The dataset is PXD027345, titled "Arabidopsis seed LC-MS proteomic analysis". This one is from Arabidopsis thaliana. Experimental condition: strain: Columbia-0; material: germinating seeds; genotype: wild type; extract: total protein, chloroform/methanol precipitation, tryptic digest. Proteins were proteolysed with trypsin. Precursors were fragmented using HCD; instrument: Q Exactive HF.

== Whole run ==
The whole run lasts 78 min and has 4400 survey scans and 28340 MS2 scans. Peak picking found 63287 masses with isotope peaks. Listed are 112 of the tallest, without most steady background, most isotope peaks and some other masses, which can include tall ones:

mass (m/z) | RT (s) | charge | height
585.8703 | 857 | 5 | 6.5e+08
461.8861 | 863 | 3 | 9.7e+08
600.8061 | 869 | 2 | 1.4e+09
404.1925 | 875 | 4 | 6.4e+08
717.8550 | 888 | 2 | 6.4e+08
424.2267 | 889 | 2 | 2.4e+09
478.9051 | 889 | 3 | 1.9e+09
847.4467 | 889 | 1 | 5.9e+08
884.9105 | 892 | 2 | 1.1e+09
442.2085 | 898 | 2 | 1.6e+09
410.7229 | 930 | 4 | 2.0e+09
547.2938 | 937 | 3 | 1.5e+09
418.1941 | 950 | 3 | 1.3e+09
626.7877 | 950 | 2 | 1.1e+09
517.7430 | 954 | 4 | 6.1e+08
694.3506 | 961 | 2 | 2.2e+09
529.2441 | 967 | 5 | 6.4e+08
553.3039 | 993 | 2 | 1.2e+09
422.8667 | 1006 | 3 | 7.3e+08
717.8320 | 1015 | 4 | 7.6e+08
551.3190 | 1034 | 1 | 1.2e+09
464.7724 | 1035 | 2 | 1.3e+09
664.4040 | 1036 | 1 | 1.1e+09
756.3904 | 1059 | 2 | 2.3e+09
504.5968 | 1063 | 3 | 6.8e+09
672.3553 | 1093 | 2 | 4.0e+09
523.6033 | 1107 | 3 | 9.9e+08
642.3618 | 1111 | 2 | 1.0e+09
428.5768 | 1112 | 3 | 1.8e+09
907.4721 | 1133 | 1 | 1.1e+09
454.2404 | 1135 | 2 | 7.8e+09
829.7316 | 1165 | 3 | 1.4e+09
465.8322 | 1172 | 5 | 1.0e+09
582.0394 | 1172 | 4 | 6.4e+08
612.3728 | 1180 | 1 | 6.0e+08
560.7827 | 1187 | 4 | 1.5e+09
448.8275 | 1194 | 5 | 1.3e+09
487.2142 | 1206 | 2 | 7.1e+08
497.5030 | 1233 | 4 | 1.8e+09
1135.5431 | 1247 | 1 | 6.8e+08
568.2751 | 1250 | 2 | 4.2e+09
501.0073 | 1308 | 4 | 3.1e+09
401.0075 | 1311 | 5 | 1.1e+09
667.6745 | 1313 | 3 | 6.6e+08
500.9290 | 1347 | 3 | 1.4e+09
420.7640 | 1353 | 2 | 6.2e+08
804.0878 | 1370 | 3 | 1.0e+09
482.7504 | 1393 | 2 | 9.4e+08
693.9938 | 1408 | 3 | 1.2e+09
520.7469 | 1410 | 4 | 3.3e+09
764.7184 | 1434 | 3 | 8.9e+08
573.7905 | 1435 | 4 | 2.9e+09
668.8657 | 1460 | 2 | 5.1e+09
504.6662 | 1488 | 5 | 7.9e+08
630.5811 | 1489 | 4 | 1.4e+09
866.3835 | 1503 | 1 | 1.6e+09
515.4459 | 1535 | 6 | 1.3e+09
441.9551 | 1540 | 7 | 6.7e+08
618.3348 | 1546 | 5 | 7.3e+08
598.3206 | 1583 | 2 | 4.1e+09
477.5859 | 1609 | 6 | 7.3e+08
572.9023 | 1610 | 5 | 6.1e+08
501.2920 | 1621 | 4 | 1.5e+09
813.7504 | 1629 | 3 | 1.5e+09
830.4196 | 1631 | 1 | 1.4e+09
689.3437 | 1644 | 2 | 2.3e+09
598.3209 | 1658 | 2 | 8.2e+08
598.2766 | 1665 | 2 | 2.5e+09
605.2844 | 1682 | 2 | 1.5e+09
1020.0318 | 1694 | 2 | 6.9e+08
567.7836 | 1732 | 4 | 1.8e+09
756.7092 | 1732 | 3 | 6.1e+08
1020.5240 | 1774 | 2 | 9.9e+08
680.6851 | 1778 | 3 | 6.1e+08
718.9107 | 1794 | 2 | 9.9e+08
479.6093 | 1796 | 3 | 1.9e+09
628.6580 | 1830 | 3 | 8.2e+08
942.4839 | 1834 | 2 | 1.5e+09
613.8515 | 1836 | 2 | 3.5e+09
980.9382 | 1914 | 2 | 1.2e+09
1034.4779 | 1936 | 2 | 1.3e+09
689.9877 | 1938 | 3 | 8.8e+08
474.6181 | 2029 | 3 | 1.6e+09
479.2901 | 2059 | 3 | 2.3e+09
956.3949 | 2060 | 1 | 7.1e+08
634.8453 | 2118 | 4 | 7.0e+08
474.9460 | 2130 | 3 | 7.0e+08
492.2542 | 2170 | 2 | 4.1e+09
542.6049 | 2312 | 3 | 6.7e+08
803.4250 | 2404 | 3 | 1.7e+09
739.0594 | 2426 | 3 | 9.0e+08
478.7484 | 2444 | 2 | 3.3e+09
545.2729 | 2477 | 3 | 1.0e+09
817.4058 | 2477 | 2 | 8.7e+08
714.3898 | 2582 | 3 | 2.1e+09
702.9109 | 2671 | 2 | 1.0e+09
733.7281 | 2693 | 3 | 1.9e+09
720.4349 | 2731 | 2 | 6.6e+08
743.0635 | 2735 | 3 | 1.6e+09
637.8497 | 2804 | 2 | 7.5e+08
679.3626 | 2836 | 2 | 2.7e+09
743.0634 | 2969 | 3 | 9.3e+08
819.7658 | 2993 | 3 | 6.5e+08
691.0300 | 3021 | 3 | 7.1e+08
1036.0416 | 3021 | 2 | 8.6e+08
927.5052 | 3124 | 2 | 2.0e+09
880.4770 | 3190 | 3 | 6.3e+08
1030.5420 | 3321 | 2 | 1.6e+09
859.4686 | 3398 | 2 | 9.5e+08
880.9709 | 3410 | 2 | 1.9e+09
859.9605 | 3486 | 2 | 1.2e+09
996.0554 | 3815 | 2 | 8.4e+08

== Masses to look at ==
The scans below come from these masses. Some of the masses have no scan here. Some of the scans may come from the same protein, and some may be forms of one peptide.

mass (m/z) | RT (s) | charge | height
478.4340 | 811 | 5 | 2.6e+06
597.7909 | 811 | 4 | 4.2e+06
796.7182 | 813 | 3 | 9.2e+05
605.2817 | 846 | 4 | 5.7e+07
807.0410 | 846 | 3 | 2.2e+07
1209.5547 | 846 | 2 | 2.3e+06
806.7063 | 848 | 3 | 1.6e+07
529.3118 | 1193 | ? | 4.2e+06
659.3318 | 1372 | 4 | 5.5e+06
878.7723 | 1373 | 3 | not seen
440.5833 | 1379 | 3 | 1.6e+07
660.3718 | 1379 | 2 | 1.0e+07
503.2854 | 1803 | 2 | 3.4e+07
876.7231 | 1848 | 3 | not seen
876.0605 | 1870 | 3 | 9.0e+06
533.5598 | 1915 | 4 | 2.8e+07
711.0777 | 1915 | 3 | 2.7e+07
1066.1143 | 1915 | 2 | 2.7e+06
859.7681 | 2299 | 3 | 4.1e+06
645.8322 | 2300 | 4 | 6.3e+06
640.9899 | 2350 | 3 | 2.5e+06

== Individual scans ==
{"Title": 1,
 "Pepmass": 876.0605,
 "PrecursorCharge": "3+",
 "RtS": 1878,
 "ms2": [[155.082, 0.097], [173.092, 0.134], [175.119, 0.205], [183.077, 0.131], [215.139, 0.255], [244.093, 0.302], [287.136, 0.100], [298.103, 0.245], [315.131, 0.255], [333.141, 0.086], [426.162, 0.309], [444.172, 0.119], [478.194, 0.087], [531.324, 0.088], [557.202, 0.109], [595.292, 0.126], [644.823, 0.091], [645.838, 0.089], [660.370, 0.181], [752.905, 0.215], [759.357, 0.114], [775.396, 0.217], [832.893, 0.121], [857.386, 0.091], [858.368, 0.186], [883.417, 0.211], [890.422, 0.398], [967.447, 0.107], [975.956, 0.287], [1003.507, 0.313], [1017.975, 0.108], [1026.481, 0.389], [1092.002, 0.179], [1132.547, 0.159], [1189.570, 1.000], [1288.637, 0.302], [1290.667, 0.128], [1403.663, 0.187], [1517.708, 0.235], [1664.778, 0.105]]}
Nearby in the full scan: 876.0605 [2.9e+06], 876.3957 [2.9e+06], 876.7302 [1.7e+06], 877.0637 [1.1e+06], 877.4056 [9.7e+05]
Marked peaks: y1 (175.119) | y4 (531.324) | y5 (660.370) | y6 (775.396) | y7 (890.422) | y8 (1003.507) | y9 (1132.547) | y10 (1189.570) | y10++ (595.292) | y11 (1288.637) | y11++ (644.823) | y12 (1403.663) | y13 (1517.708) | y13++ (759.357) | y14 (1664.778) | y14++ (832.893) | y15++ (883.417) | y17++ (975.956) | y18++ (1026.481) | y19++ (1092.002) | b4 (444.172) | y17-NH3++ (967.447) | y18-NH3++ (1017.975) | b2-H2O (183.077) | b3-H2O (298.103) | b4-H2O (426.162) | b5-H2O (557.202) | a2 (173.092) | internal-DQ (244.093) | internal-TGQ (287.136) | internal-ADQ (315.131) | internal-TFND (478.194)
Rank 1: EADQMTGQTFNDVGEIDDEEKVR
Match probability: 99%

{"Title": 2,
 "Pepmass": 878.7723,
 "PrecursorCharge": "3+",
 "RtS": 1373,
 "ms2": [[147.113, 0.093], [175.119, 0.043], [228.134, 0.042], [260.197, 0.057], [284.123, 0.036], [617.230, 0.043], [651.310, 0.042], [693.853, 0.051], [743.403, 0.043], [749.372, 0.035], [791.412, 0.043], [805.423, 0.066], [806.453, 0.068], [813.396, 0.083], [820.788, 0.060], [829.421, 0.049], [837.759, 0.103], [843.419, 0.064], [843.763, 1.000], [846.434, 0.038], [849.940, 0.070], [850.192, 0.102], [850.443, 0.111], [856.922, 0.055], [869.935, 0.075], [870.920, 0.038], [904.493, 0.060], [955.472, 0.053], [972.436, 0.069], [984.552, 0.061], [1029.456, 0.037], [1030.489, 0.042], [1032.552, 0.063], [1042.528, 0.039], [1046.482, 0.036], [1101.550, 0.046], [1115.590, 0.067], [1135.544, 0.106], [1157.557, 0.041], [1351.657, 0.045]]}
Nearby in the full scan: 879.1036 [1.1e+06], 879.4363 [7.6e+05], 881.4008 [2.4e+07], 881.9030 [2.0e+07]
Marked peaks: y1 (147.113) | y2 (260.197) | y8 (791.412) | y9 (904.493) | y11 (1032.552) | b9 (972.436) | b10 (1029.456) | b11 (1157.557) | b13++ (651.310) | b3-H2O (284.123)
Rank 1: DSVAQRGEEGKGSIM[Carbamidomethyl]GALGNMTGAIK
Match probability: 40%

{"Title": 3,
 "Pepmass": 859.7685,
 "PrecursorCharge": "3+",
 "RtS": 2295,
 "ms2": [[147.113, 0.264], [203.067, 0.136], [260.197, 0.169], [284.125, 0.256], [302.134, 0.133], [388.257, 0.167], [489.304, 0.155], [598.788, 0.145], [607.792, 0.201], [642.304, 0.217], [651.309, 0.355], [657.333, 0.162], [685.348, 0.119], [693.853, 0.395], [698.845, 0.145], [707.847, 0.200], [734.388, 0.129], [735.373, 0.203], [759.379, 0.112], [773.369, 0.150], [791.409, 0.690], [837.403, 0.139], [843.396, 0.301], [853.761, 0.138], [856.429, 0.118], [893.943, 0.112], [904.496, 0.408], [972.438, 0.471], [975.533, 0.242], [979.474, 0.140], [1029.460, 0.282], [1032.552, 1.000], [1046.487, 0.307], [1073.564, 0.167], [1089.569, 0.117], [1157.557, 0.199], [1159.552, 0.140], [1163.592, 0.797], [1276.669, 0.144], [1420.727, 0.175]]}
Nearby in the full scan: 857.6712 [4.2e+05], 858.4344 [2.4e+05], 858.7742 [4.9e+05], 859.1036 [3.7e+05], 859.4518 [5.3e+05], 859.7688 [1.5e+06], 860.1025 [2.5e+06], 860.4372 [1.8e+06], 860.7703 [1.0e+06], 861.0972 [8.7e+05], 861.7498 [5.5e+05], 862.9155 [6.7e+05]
Marked peaks: y1 (147.113) | y2 (260.197) | y4 (388.257) | y5 (489.304) | y7 (734.388) | y8 (791.409) | y9 (904.496) | y10 (975.533) | y11 (1032.552) | y12 (1163.592) | y13 (1276.669) | y15 (1420.727) | b2 (203.067) | b3 (302.134) | b6 (657.333) | b8 (843.396) | b9 (972.438) | b10 (1029.460) | b11 (1157.557) | b12++ (607.792) | b13++ (651.309) | b14++ (707.847) | b15++ (773.369) | b17++ (837.403) | b18++ (893.943) | b20++ (979.474) | b24++ (1159.552) | b3-H2O (284.125) | b12-H2O++ (598.788) | b13-H2O++ (642.304) | b14-H2O++ (698.845) | prec-H2O+++ (853.761)
Rank 1: DSVAQRGEEGKGSIMGALGNMTGAIK
Match probability: 99%

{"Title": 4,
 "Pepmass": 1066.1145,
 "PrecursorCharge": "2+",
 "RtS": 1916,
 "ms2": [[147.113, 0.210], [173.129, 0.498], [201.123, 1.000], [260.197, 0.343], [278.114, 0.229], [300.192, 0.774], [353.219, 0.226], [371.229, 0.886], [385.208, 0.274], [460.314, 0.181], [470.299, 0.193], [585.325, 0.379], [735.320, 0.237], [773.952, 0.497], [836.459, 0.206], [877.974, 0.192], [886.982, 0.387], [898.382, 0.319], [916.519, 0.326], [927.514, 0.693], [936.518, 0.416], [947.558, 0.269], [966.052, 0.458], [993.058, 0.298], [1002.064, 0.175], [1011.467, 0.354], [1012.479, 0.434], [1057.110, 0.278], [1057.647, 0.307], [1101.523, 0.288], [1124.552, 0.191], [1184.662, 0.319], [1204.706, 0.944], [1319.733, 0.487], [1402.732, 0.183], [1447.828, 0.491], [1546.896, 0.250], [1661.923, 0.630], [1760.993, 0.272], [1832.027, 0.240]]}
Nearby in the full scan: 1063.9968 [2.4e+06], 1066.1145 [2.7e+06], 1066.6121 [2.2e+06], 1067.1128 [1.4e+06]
Marked peaks: y1 (147.113) | y2 (260.197) | y4 (460.314) | y9 (947.558) | y11 (1204.706) | y12 (1319.733) | y13 (1447.828) | y14 (1546.896) | y14++ (773.952) | y15 (1661.923) | y16 (1760.993) | y17 (1832.027) | y17++ (916.519) | y18++ (966.052) | b2 (201.123) | b3 (300.192) | b4 (371.229) | b5 (470.299) | b6 (585.325) | b9 (927.514) | b11 (1184.662) | b16++ (836.459) | b17++ (886.982) | b18++ (936.518) | b19++ (993.058) | b4-H2O (353.219) | b17-H2O++ (877.974) | a2 (173.129) | prec-H2O++ (1057.110) | internal-VAVD (385.208)
Rank 1: TVVAVDVKDTRPGYVATVLK
Match probability: 99%

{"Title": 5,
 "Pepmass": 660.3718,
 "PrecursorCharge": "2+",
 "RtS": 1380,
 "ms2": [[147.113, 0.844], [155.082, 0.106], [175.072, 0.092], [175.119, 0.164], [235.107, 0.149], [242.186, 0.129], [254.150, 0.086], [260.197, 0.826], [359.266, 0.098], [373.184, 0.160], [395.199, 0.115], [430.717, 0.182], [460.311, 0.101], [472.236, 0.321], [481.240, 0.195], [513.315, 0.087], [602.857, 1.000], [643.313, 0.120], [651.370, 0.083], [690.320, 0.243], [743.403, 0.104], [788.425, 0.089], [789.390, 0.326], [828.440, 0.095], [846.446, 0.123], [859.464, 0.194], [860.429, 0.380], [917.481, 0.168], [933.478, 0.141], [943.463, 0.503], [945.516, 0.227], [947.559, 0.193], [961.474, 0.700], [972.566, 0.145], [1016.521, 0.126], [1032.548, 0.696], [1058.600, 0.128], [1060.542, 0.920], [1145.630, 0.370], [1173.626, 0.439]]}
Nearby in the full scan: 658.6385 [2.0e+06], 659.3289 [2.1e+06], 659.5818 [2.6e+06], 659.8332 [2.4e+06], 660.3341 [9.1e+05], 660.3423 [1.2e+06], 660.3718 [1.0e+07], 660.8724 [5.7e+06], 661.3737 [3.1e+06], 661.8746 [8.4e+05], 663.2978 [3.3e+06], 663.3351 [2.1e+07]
Against scan 4, this peptide measures about 811.49 Da lighter. The peaks in common include scan 4's y1, y2, y4 and y9. Shifted by that mass, divided by the ion's charge: scan 4's b11 to 373.184 (b3 here), b16++ to 430.717 (b8++ here), b17++ to 481.240 (b9++ here).
Marked peaks: y1 (147.113) | y2 (260.197) | y3 (359.266) | y4 (460.311) | y9 (947.559) | y11++ (602.857) | b3 (373.184) | b6 (690.320) | b7 (789.390) | b7++ (395.199) | b8 (860.429) | b8++ (430.717) | b9 (961.474) | b9++ (481.240) | b10 (1060.542) | b11 (1173.626) | y2-H2O (242.186) | b9-H2O (943.463) | b9-H2O++ (472.236) | a9 (933.478) | a10 (1032.548) | a11 (1145.630) | prec-H2O++ (651.370) | internal-PG (155.082)
Rank 1: DTRPGYVATVLK
Match probability: 99%

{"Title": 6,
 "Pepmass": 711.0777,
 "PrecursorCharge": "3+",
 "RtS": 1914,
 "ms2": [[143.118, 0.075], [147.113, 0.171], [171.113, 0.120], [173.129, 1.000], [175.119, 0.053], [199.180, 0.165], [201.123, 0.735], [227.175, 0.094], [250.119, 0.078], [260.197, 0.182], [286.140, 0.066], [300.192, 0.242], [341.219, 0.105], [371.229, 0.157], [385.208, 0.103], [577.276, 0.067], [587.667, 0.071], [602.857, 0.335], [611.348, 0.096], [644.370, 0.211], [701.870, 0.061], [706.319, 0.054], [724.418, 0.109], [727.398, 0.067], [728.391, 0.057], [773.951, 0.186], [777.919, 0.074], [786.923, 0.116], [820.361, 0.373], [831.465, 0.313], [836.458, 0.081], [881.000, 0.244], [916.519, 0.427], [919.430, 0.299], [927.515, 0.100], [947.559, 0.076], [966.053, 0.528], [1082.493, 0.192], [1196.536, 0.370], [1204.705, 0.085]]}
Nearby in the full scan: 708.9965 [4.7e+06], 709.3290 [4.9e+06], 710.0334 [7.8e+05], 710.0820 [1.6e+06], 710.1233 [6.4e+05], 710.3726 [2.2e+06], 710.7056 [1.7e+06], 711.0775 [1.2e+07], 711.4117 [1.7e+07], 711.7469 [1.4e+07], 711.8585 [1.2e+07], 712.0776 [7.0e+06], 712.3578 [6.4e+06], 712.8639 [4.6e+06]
Same neutral mass as scan 4, in a different charge state and at about the same time. Recurring here: scan 4's b16++, y1, y2, y9, y11, y14++, y17++ and y18++.
Marked peaks: y1 (147.113) | y2 (260.197) | y9 (947.559) | y11 (1204.705) | y11++ (602.857) | y13++ (724.418) | y14++ (773.951) | y15++ (831.465) | y16++ (881.000) | y17++ (916.519) | y17+++ (611.348) | y18++ (966.053) | y18+++ (644.370) | b2 (201.123) | b3 (300.192) | b4 (371.229) | b9 (927.515) | b16++ (836.458) | a2 (173.129) | internal-VA-CO (143.118) | internal-VA (171.113) | internal-AVD (286.140) | internal-VAVD (385.208)
Rank 1: TVVAVDVKDTRPGYVATVLK
Match probability: 99%
Looks chimeric with: ILNYVNELC[Carbamidomethyl]ER, 2+, precursor 711.86. Ions: y1 (175.119) | b2 (227.175) | b3 (341.219) | y4 (577.276) | y5 (706.319) | y6 (820.361) | y7 (919.430) | y8 (1082.493) | y9 (1196.536)

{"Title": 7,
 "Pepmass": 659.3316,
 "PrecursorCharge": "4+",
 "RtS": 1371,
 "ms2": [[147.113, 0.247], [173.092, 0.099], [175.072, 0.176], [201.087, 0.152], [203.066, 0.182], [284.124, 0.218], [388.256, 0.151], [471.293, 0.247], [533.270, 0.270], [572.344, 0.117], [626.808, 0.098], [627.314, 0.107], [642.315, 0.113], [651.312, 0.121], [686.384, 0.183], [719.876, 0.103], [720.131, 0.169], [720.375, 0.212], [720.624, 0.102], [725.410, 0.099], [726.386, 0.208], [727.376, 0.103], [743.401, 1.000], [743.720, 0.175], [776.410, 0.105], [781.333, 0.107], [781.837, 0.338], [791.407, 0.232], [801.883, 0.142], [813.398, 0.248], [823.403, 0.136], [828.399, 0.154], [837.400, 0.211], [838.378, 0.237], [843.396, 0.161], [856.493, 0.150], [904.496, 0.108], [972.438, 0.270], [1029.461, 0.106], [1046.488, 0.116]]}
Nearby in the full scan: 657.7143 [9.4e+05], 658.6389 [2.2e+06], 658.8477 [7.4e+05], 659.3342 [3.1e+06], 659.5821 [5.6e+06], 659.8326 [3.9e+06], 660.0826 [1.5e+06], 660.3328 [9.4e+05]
Marked peaks: nothing assigned
Rank 1: no peptide assigned

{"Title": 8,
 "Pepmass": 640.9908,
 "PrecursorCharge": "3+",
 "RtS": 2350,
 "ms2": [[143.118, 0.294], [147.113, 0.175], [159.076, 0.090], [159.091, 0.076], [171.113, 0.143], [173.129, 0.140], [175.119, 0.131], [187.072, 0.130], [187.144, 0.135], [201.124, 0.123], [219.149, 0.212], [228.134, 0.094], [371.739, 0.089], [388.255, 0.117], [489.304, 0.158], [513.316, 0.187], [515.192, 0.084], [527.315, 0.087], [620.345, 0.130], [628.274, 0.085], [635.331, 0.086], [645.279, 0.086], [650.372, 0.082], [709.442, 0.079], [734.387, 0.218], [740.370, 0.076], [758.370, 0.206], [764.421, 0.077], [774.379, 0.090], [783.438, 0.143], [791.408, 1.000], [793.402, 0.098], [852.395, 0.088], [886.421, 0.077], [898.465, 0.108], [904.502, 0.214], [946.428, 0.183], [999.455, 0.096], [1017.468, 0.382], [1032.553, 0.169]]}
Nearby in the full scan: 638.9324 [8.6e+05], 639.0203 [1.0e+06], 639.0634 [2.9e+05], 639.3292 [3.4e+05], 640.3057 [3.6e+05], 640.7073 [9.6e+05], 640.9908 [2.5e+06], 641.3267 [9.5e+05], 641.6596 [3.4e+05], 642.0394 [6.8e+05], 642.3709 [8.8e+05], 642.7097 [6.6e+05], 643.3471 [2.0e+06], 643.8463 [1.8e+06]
Relative to scan 3, this peptide measures about 656.33 Da lighter. Shared peaks include that scan's y1, y4, y5, y7, y8 and y11. Shifted by that mass: scan 3's y13 to 620.345 (y6 here).
Marked peaks: y1 (147.113) | y4 (388.255) | y5 (489.304) | y6 (620.345) | y7 (734.387) | y8 (791.408) | y11 (1032.553) | b2 (187.072) | b7 (645.279) | b8 (758.370) | b10 (946.428) | b11 (1017.468) | y8-NH3 (774.379) | b11-H2O (999.455) | a2 (159.076) | internal-LG-CO (143.118) | internal-LG (171.113) | internal-SI-CO (173.129) | internal-SI (201.124)
Rank 1: GEEGKGSIMGALGNMTGAIK
Match probability: 99%

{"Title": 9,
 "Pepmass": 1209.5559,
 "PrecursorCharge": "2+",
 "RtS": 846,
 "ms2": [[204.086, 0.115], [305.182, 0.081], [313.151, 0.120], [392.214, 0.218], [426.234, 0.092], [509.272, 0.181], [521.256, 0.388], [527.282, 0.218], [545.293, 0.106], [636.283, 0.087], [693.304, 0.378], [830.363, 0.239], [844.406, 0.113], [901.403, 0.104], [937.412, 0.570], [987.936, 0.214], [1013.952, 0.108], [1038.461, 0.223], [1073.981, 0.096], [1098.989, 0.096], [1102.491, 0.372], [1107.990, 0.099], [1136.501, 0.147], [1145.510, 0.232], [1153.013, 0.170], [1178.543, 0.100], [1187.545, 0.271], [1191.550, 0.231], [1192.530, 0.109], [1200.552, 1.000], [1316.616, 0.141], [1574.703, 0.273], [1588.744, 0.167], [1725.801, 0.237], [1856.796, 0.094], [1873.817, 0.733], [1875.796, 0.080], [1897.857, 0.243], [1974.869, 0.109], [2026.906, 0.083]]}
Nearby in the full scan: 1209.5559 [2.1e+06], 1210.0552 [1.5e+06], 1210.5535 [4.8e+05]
Marked peaks: y3 (305.182) | y4 (392.214) | y5 (521.256) | y6 (636.283) | y7 (693.304) | y8 (830.363) | y9 (901.403) | y13 (1316.616) | y15 (1574.703) | y18 (1873.817) | y18++ (937.412) | y19 (1974.869) | y19++ (987.936) | y20++ (1038.461) | y21++ (1073.981) | y23++ (1153.013) | b6 (545.293) | b9 (844.406) | b11 (1102.491) | b16 (1588.744) | b17 (1725.801) | b19 (1897.857) | b20 (2026.906) | b20++ (1013.952) | b22++ (1107.990) | b23++ (1136.501) | y18-NH3 (1856.796) | b5-H2O (426.234) | b6-H2O (527.282) | b22-H2O++ (1098.989) | prec-H2O++ (1200.552)
Rank 1: LTGATTPSDEETRASAHGDESTGK
Match probability: 99%

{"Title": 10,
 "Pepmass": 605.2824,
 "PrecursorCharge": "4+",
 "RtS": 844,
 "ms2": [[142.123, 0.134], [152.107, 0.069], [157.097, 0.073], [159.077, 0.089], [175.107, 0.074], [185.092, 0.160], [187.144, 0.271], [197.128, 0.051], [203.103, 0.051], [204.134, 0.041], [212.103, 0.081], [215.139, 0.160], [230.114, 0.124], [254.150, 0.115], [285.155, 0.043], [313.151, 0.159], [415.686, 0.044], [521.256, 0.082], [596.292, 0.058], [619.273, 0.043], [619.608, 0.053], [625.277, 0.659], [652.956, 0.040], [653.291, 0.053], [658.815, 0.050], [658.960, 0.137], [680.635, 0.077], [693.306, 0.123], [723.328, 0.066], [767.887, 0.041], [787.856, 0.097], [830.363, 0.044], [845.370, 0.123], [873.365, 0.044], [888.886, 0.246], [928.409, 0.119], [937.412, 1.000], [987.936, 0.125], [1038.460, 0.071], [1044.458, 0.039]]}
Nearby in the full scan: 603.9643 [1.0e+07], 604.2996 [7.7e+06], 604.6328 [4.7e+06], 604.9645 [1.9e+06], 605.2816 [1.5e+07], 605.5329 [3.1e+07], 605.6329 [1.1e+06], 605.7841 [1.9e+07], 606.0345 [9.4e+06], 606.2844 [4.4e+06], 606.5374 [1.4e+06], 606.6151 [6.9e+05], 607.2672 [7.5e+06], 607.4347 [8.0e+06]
The same neutral mass as scan 9, in a different charge state and at about the same time. Shared peaks include scan 9's y5, y7, y8, y18++, y19++ and y20++.
Marked peaks: y2 (204.134) | y5 (521.256) | y7 (693.306) | y8 (830.363) | y8++ (415.686) | y13++ (658.815) | y14++ (723.328) | y15++ (787.856) | y16++ (845.370) | y17++ (888.886) | y18++ (937.412) | y18+++ (625.277) | y19++ (987.936) | y19+++ (658.960) | y20++ (1038.460) | b2 (215.139) | y18-H2O++ (928.409) | b2-H2O (197.128) | b3-H2O (254.150) | a2 (187.144) | internal-PS-CO (157.097) | internal-TG (159.077) | internal-TT-CO (175.107) | internal-PS (185.092) | internal-TT (203.103) | internal-TGA-H2O (212.103) | internal-TGA (230.114)
Rank 1: LTGATTPSDEETRASAHGDESTGK
Match probability: 99%

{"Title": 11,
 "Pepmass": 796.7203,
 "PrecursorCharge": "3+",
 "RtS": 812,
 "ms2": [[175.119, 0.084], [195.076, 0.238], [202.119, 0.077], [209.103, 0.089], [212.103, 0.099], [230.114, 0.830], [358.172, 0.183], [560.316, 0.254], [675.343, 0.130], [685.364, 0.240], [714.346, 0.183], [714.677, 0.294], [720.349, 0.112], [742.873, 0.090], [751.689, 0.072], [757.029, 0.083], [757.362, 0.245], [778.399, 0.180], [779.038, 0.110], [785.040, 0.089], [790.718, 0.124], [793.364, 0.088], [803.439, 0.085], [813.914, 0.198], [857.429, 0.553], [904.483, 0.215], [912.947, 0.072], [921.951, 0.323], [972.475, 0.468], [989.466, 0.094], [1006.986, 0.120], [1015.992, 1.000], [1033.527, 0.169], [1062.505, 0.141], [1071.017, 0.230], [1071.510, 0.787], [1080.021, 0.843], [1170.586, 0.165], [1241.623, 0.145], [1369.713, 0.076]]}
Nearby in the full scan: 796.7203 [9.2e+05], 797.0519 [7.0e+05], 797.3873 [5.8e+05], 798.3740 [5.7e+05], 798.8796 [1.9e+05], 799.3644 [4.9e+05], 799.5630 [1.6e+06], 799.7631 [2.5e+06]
Marked peaks: y1 (175.119) | y5 (560.316) | y6 (675.343) | y7 (803.439) | y8 (904.483) | y9 (1033.527) | y10 (1170.586) | y11 (1241.623) | y12 (1369.713) | y12++ (685.364) | y13++ (742.873) | y14++ (778.399) | y15++ (813.914) | y16++ (857.429) | y17++ (921.951) | y18++ (972.475) | y19++ (1015.992) | y20++ (1080.021) | y20+++ (720.349) | b2 (230.114) | b3 (358.172) | b15++ (793.364) | y17-H2O++ (912.947) | y19-H2O++ (1006.986) | y20-H2O++ (1071.017) | y20-NH3++ (1071.510) | b2-H2O (212.103) | a2 (202.119) | prec-H2O+++ (790.718) | internal-AH (209.103)
Rank 1: TQQSTESAADKAHETKDSVAQR
Match probability: 99%

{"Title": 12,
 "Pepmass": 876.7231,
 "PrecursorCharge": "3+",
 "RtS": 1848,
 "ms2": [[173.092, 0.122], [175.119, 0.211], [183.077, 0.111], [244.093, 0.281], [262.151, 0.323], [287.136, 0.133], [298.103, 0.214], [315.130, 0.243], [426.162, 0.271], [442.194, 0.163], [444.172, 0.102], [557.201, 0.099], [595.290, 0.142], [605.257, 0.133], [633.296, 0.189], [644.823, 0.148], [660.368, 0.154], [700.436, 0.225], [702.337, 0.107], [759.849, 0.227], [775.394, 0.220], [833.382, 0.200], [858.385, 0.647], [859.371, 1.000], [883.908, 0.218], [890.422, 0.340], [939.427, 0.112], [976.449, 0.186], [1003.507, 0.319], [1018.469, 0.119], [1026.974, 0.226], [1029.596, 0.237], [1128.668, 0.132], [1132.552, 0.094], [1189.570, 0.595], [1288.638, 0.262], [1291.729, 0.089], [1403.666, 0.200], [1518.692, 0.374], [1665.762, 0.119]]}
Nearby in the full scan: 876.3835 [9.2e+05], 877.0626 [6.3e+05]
Marked peaks: y1 (175.119) | y5 (660.368) | y6 (775.394) | y7 (890.422) | y8 (1003.507) | y9 (1132.552) | y10 (1189.570) | y10++ (595.290) | y11 (1288.638) | y11++ (644.823) | y12 (1403.666) | y12++ (702.337) | y13 (1518.692) | y13++ (759.849) | y14 (1665.762) | y14++ (833.382) | y15++ (883.908) | y17++ (976.449) | y18++ (1026.974) | b4 (444.172) | y16-NH3++ (939.427) | b2-H2O (183.077) | b3-H2O (298.103) | b4-H2O (426.162) | b5-H2O (557.201) | a2 (173.092) | internal-DQ (244.093) | internal-TGQ (287.136) | internal-ADQ (315.130)
Rank 1: EADQMTGQTFN[Deamidated]DVGEIDDEEKVR via the M+1 peak
Match probability: 90%

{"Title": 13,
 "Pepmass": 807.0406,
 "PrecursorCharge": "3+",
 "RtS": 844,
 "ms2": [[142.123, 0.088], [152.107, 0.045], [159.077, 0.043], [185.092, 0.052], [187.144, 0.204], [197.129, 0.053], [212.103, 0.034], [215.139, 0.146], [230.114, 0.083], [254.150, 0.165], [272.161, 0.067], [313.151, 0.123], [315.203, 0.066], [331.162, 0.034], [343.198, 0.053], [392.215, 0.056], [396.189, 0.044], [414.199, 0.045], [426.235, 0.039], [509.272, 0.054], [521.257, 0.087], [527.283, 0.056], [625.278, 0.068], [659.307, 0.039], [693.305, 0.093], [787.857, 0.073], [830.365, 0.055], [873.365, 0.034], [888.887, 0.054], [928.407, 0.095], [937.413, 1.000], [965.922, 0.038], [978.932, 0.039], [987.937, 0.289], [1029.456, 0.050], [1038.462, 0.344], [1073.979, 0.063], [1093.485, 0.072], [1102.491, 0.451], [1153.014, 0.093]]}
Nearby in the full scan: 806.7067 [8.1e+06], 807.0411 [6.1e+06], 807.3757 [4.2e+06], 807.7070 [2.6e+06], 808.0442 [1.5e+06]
Marked peaks: y4 (392.215) | y5 (521.257) | y7 (693.305) | y8 (830.365) | y15++ (787.857) | y17++ (888.887) | y18++ (937.413) | y19++ (987.937) | y20++ (1038.462) | y21++ (1073.979) | y23++ (1153.014) | b2 (215.139) | b3 (272.161) | b4 (343.198) | b11 (1102.491) | y18-H2O++ (928.407) | y19-H2O++ (978.932) | y20-H2O++ (1029.456) | y22-H2O++ (1093.485) | b2-H2O (197.129) | b3-H2O (254.150) | b5-H2O (426.235) | b6-H2O (527.283) | a2 (187.144) | a4 (315.203) | internal-TG (159.077) | internal-PS (185.092) | internal-TGA-H2O (212.103) | internal-TGA (230.114) | internal-TGAT (331.162)
Rank 1: LTGATTPSDEETRASAHGDESTGK via the M+1 peak
Match probability: 99%

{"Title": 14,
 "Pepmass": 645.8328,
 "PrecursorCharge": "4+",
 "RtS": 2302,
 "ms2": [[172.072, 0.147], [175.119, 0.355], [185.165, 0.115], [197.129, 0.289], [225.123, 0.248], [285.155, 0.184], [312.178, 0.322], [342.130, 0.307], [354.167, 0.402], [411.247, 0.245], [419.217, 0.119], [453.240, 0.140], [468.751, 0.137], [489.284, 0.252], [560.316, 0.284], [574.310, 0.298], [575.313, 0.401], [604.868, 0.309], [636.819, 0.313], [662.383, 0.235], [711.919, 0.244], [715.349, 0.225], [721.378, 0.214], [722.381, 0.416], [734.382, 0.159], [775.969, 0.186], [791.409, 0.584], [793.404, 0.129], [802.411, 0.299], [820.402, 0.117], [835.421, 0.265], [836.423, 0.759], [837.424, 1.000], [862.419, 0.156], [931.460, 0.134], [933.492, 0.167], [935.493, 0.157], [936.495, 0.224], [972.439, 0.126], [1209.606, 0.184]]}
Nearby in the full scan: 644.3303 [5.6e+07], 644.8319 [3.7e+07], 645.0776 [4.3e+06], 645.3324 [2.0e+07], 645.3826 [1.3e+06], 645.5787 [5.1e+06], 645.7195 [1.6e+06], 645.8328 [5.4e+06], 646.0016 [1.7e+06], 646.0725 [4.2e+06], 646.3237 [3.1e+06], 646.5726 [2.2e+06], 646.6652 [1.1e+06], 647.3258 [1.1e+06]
Marked peaks: y7 (734.382) | y8 (791.409) | b9 (972.439)
Rank 1: DSVAQRGEEGKGSIMGALGNMTGAIK via the M+3 peak
Match probability: 60%

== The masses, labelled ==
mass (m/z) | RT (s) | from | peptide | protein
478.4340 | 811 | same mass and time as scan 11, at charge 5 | TQQSTESAADKAHETKDSVAQR | At3g53040
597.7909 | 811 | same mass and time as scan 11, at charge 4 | TQQSTESAADKAHETKDSVAQR | At3g53040
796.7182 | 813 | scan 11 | TQQSTESAADKAHETKDSVAQR | At3g53040
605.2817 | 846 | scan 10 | LTGATTPSDEETRASAHGDESTGK | At3g53040
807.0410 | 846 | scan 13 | LTGATTPSDEETRASAHGDESTGK via the M+1 peak | At3g53040
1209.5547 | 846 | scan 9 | LTGATTPSDEETRASAHGDESTGK | At3g53040
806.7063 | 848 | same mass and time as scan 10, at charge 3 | LTGATTPSDEETRASAHGDESTGK | At3g53040
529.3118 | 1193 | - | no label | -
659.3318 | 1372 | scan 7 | no label | -
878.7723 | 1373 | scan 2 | DSVAQRGEEGKGSIM[Carbamidomethyl]GALGNMTGAIK (only a guess) | At3g53040, if the peptide is right
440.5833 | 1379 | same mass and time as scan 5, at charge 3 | DTRPGYVATVLK | At3g53040
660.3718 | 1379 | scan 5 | DTRPGYVATVLK | At3g53040
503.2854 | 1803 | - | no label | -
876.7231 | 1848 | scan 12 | EADQMTGQTFN[Deamidated]DVGEIDDEEKVR via the M+1 peak | At3g53040
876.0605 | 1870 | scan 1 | EADQMTGQTFNDVGEIDDEEKVR | At3g53040
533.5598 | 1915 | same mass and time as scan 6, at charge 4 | TVVAVDVKDTRPGYVATVLK | At3g53040
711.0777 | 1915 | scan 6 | TVVAVDVKDTRPGYVATVLK | At3g53040
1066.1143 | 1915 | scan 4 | TVVAVDVKDTRPGYVATVLK | At3g53040
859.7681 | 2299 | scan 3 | DSVAQRGEEGKGSIMGALGNMTGAIK | At3g53040
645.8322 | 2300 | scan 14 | DSVAQRGEEGKGSIMGALGNMTGAIK via the M+3 peak (uncertain) | At3g53040, if the peptide is right
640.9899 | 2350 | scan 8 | GEEGKGSIMGALGNMTGAIK | At3g53040

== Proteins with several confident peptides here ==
- Scans 1, 3, 4, 5, 6, 8, 9, 10, 11, 12 and 13: 7 peptides of Late embryogenesis abundant protein At3g53040 (At3g53040, Q9LF88). These scans cover residues 361-402 and 405-471 of its 479 residues. Scans 2 and 14 may belong here too.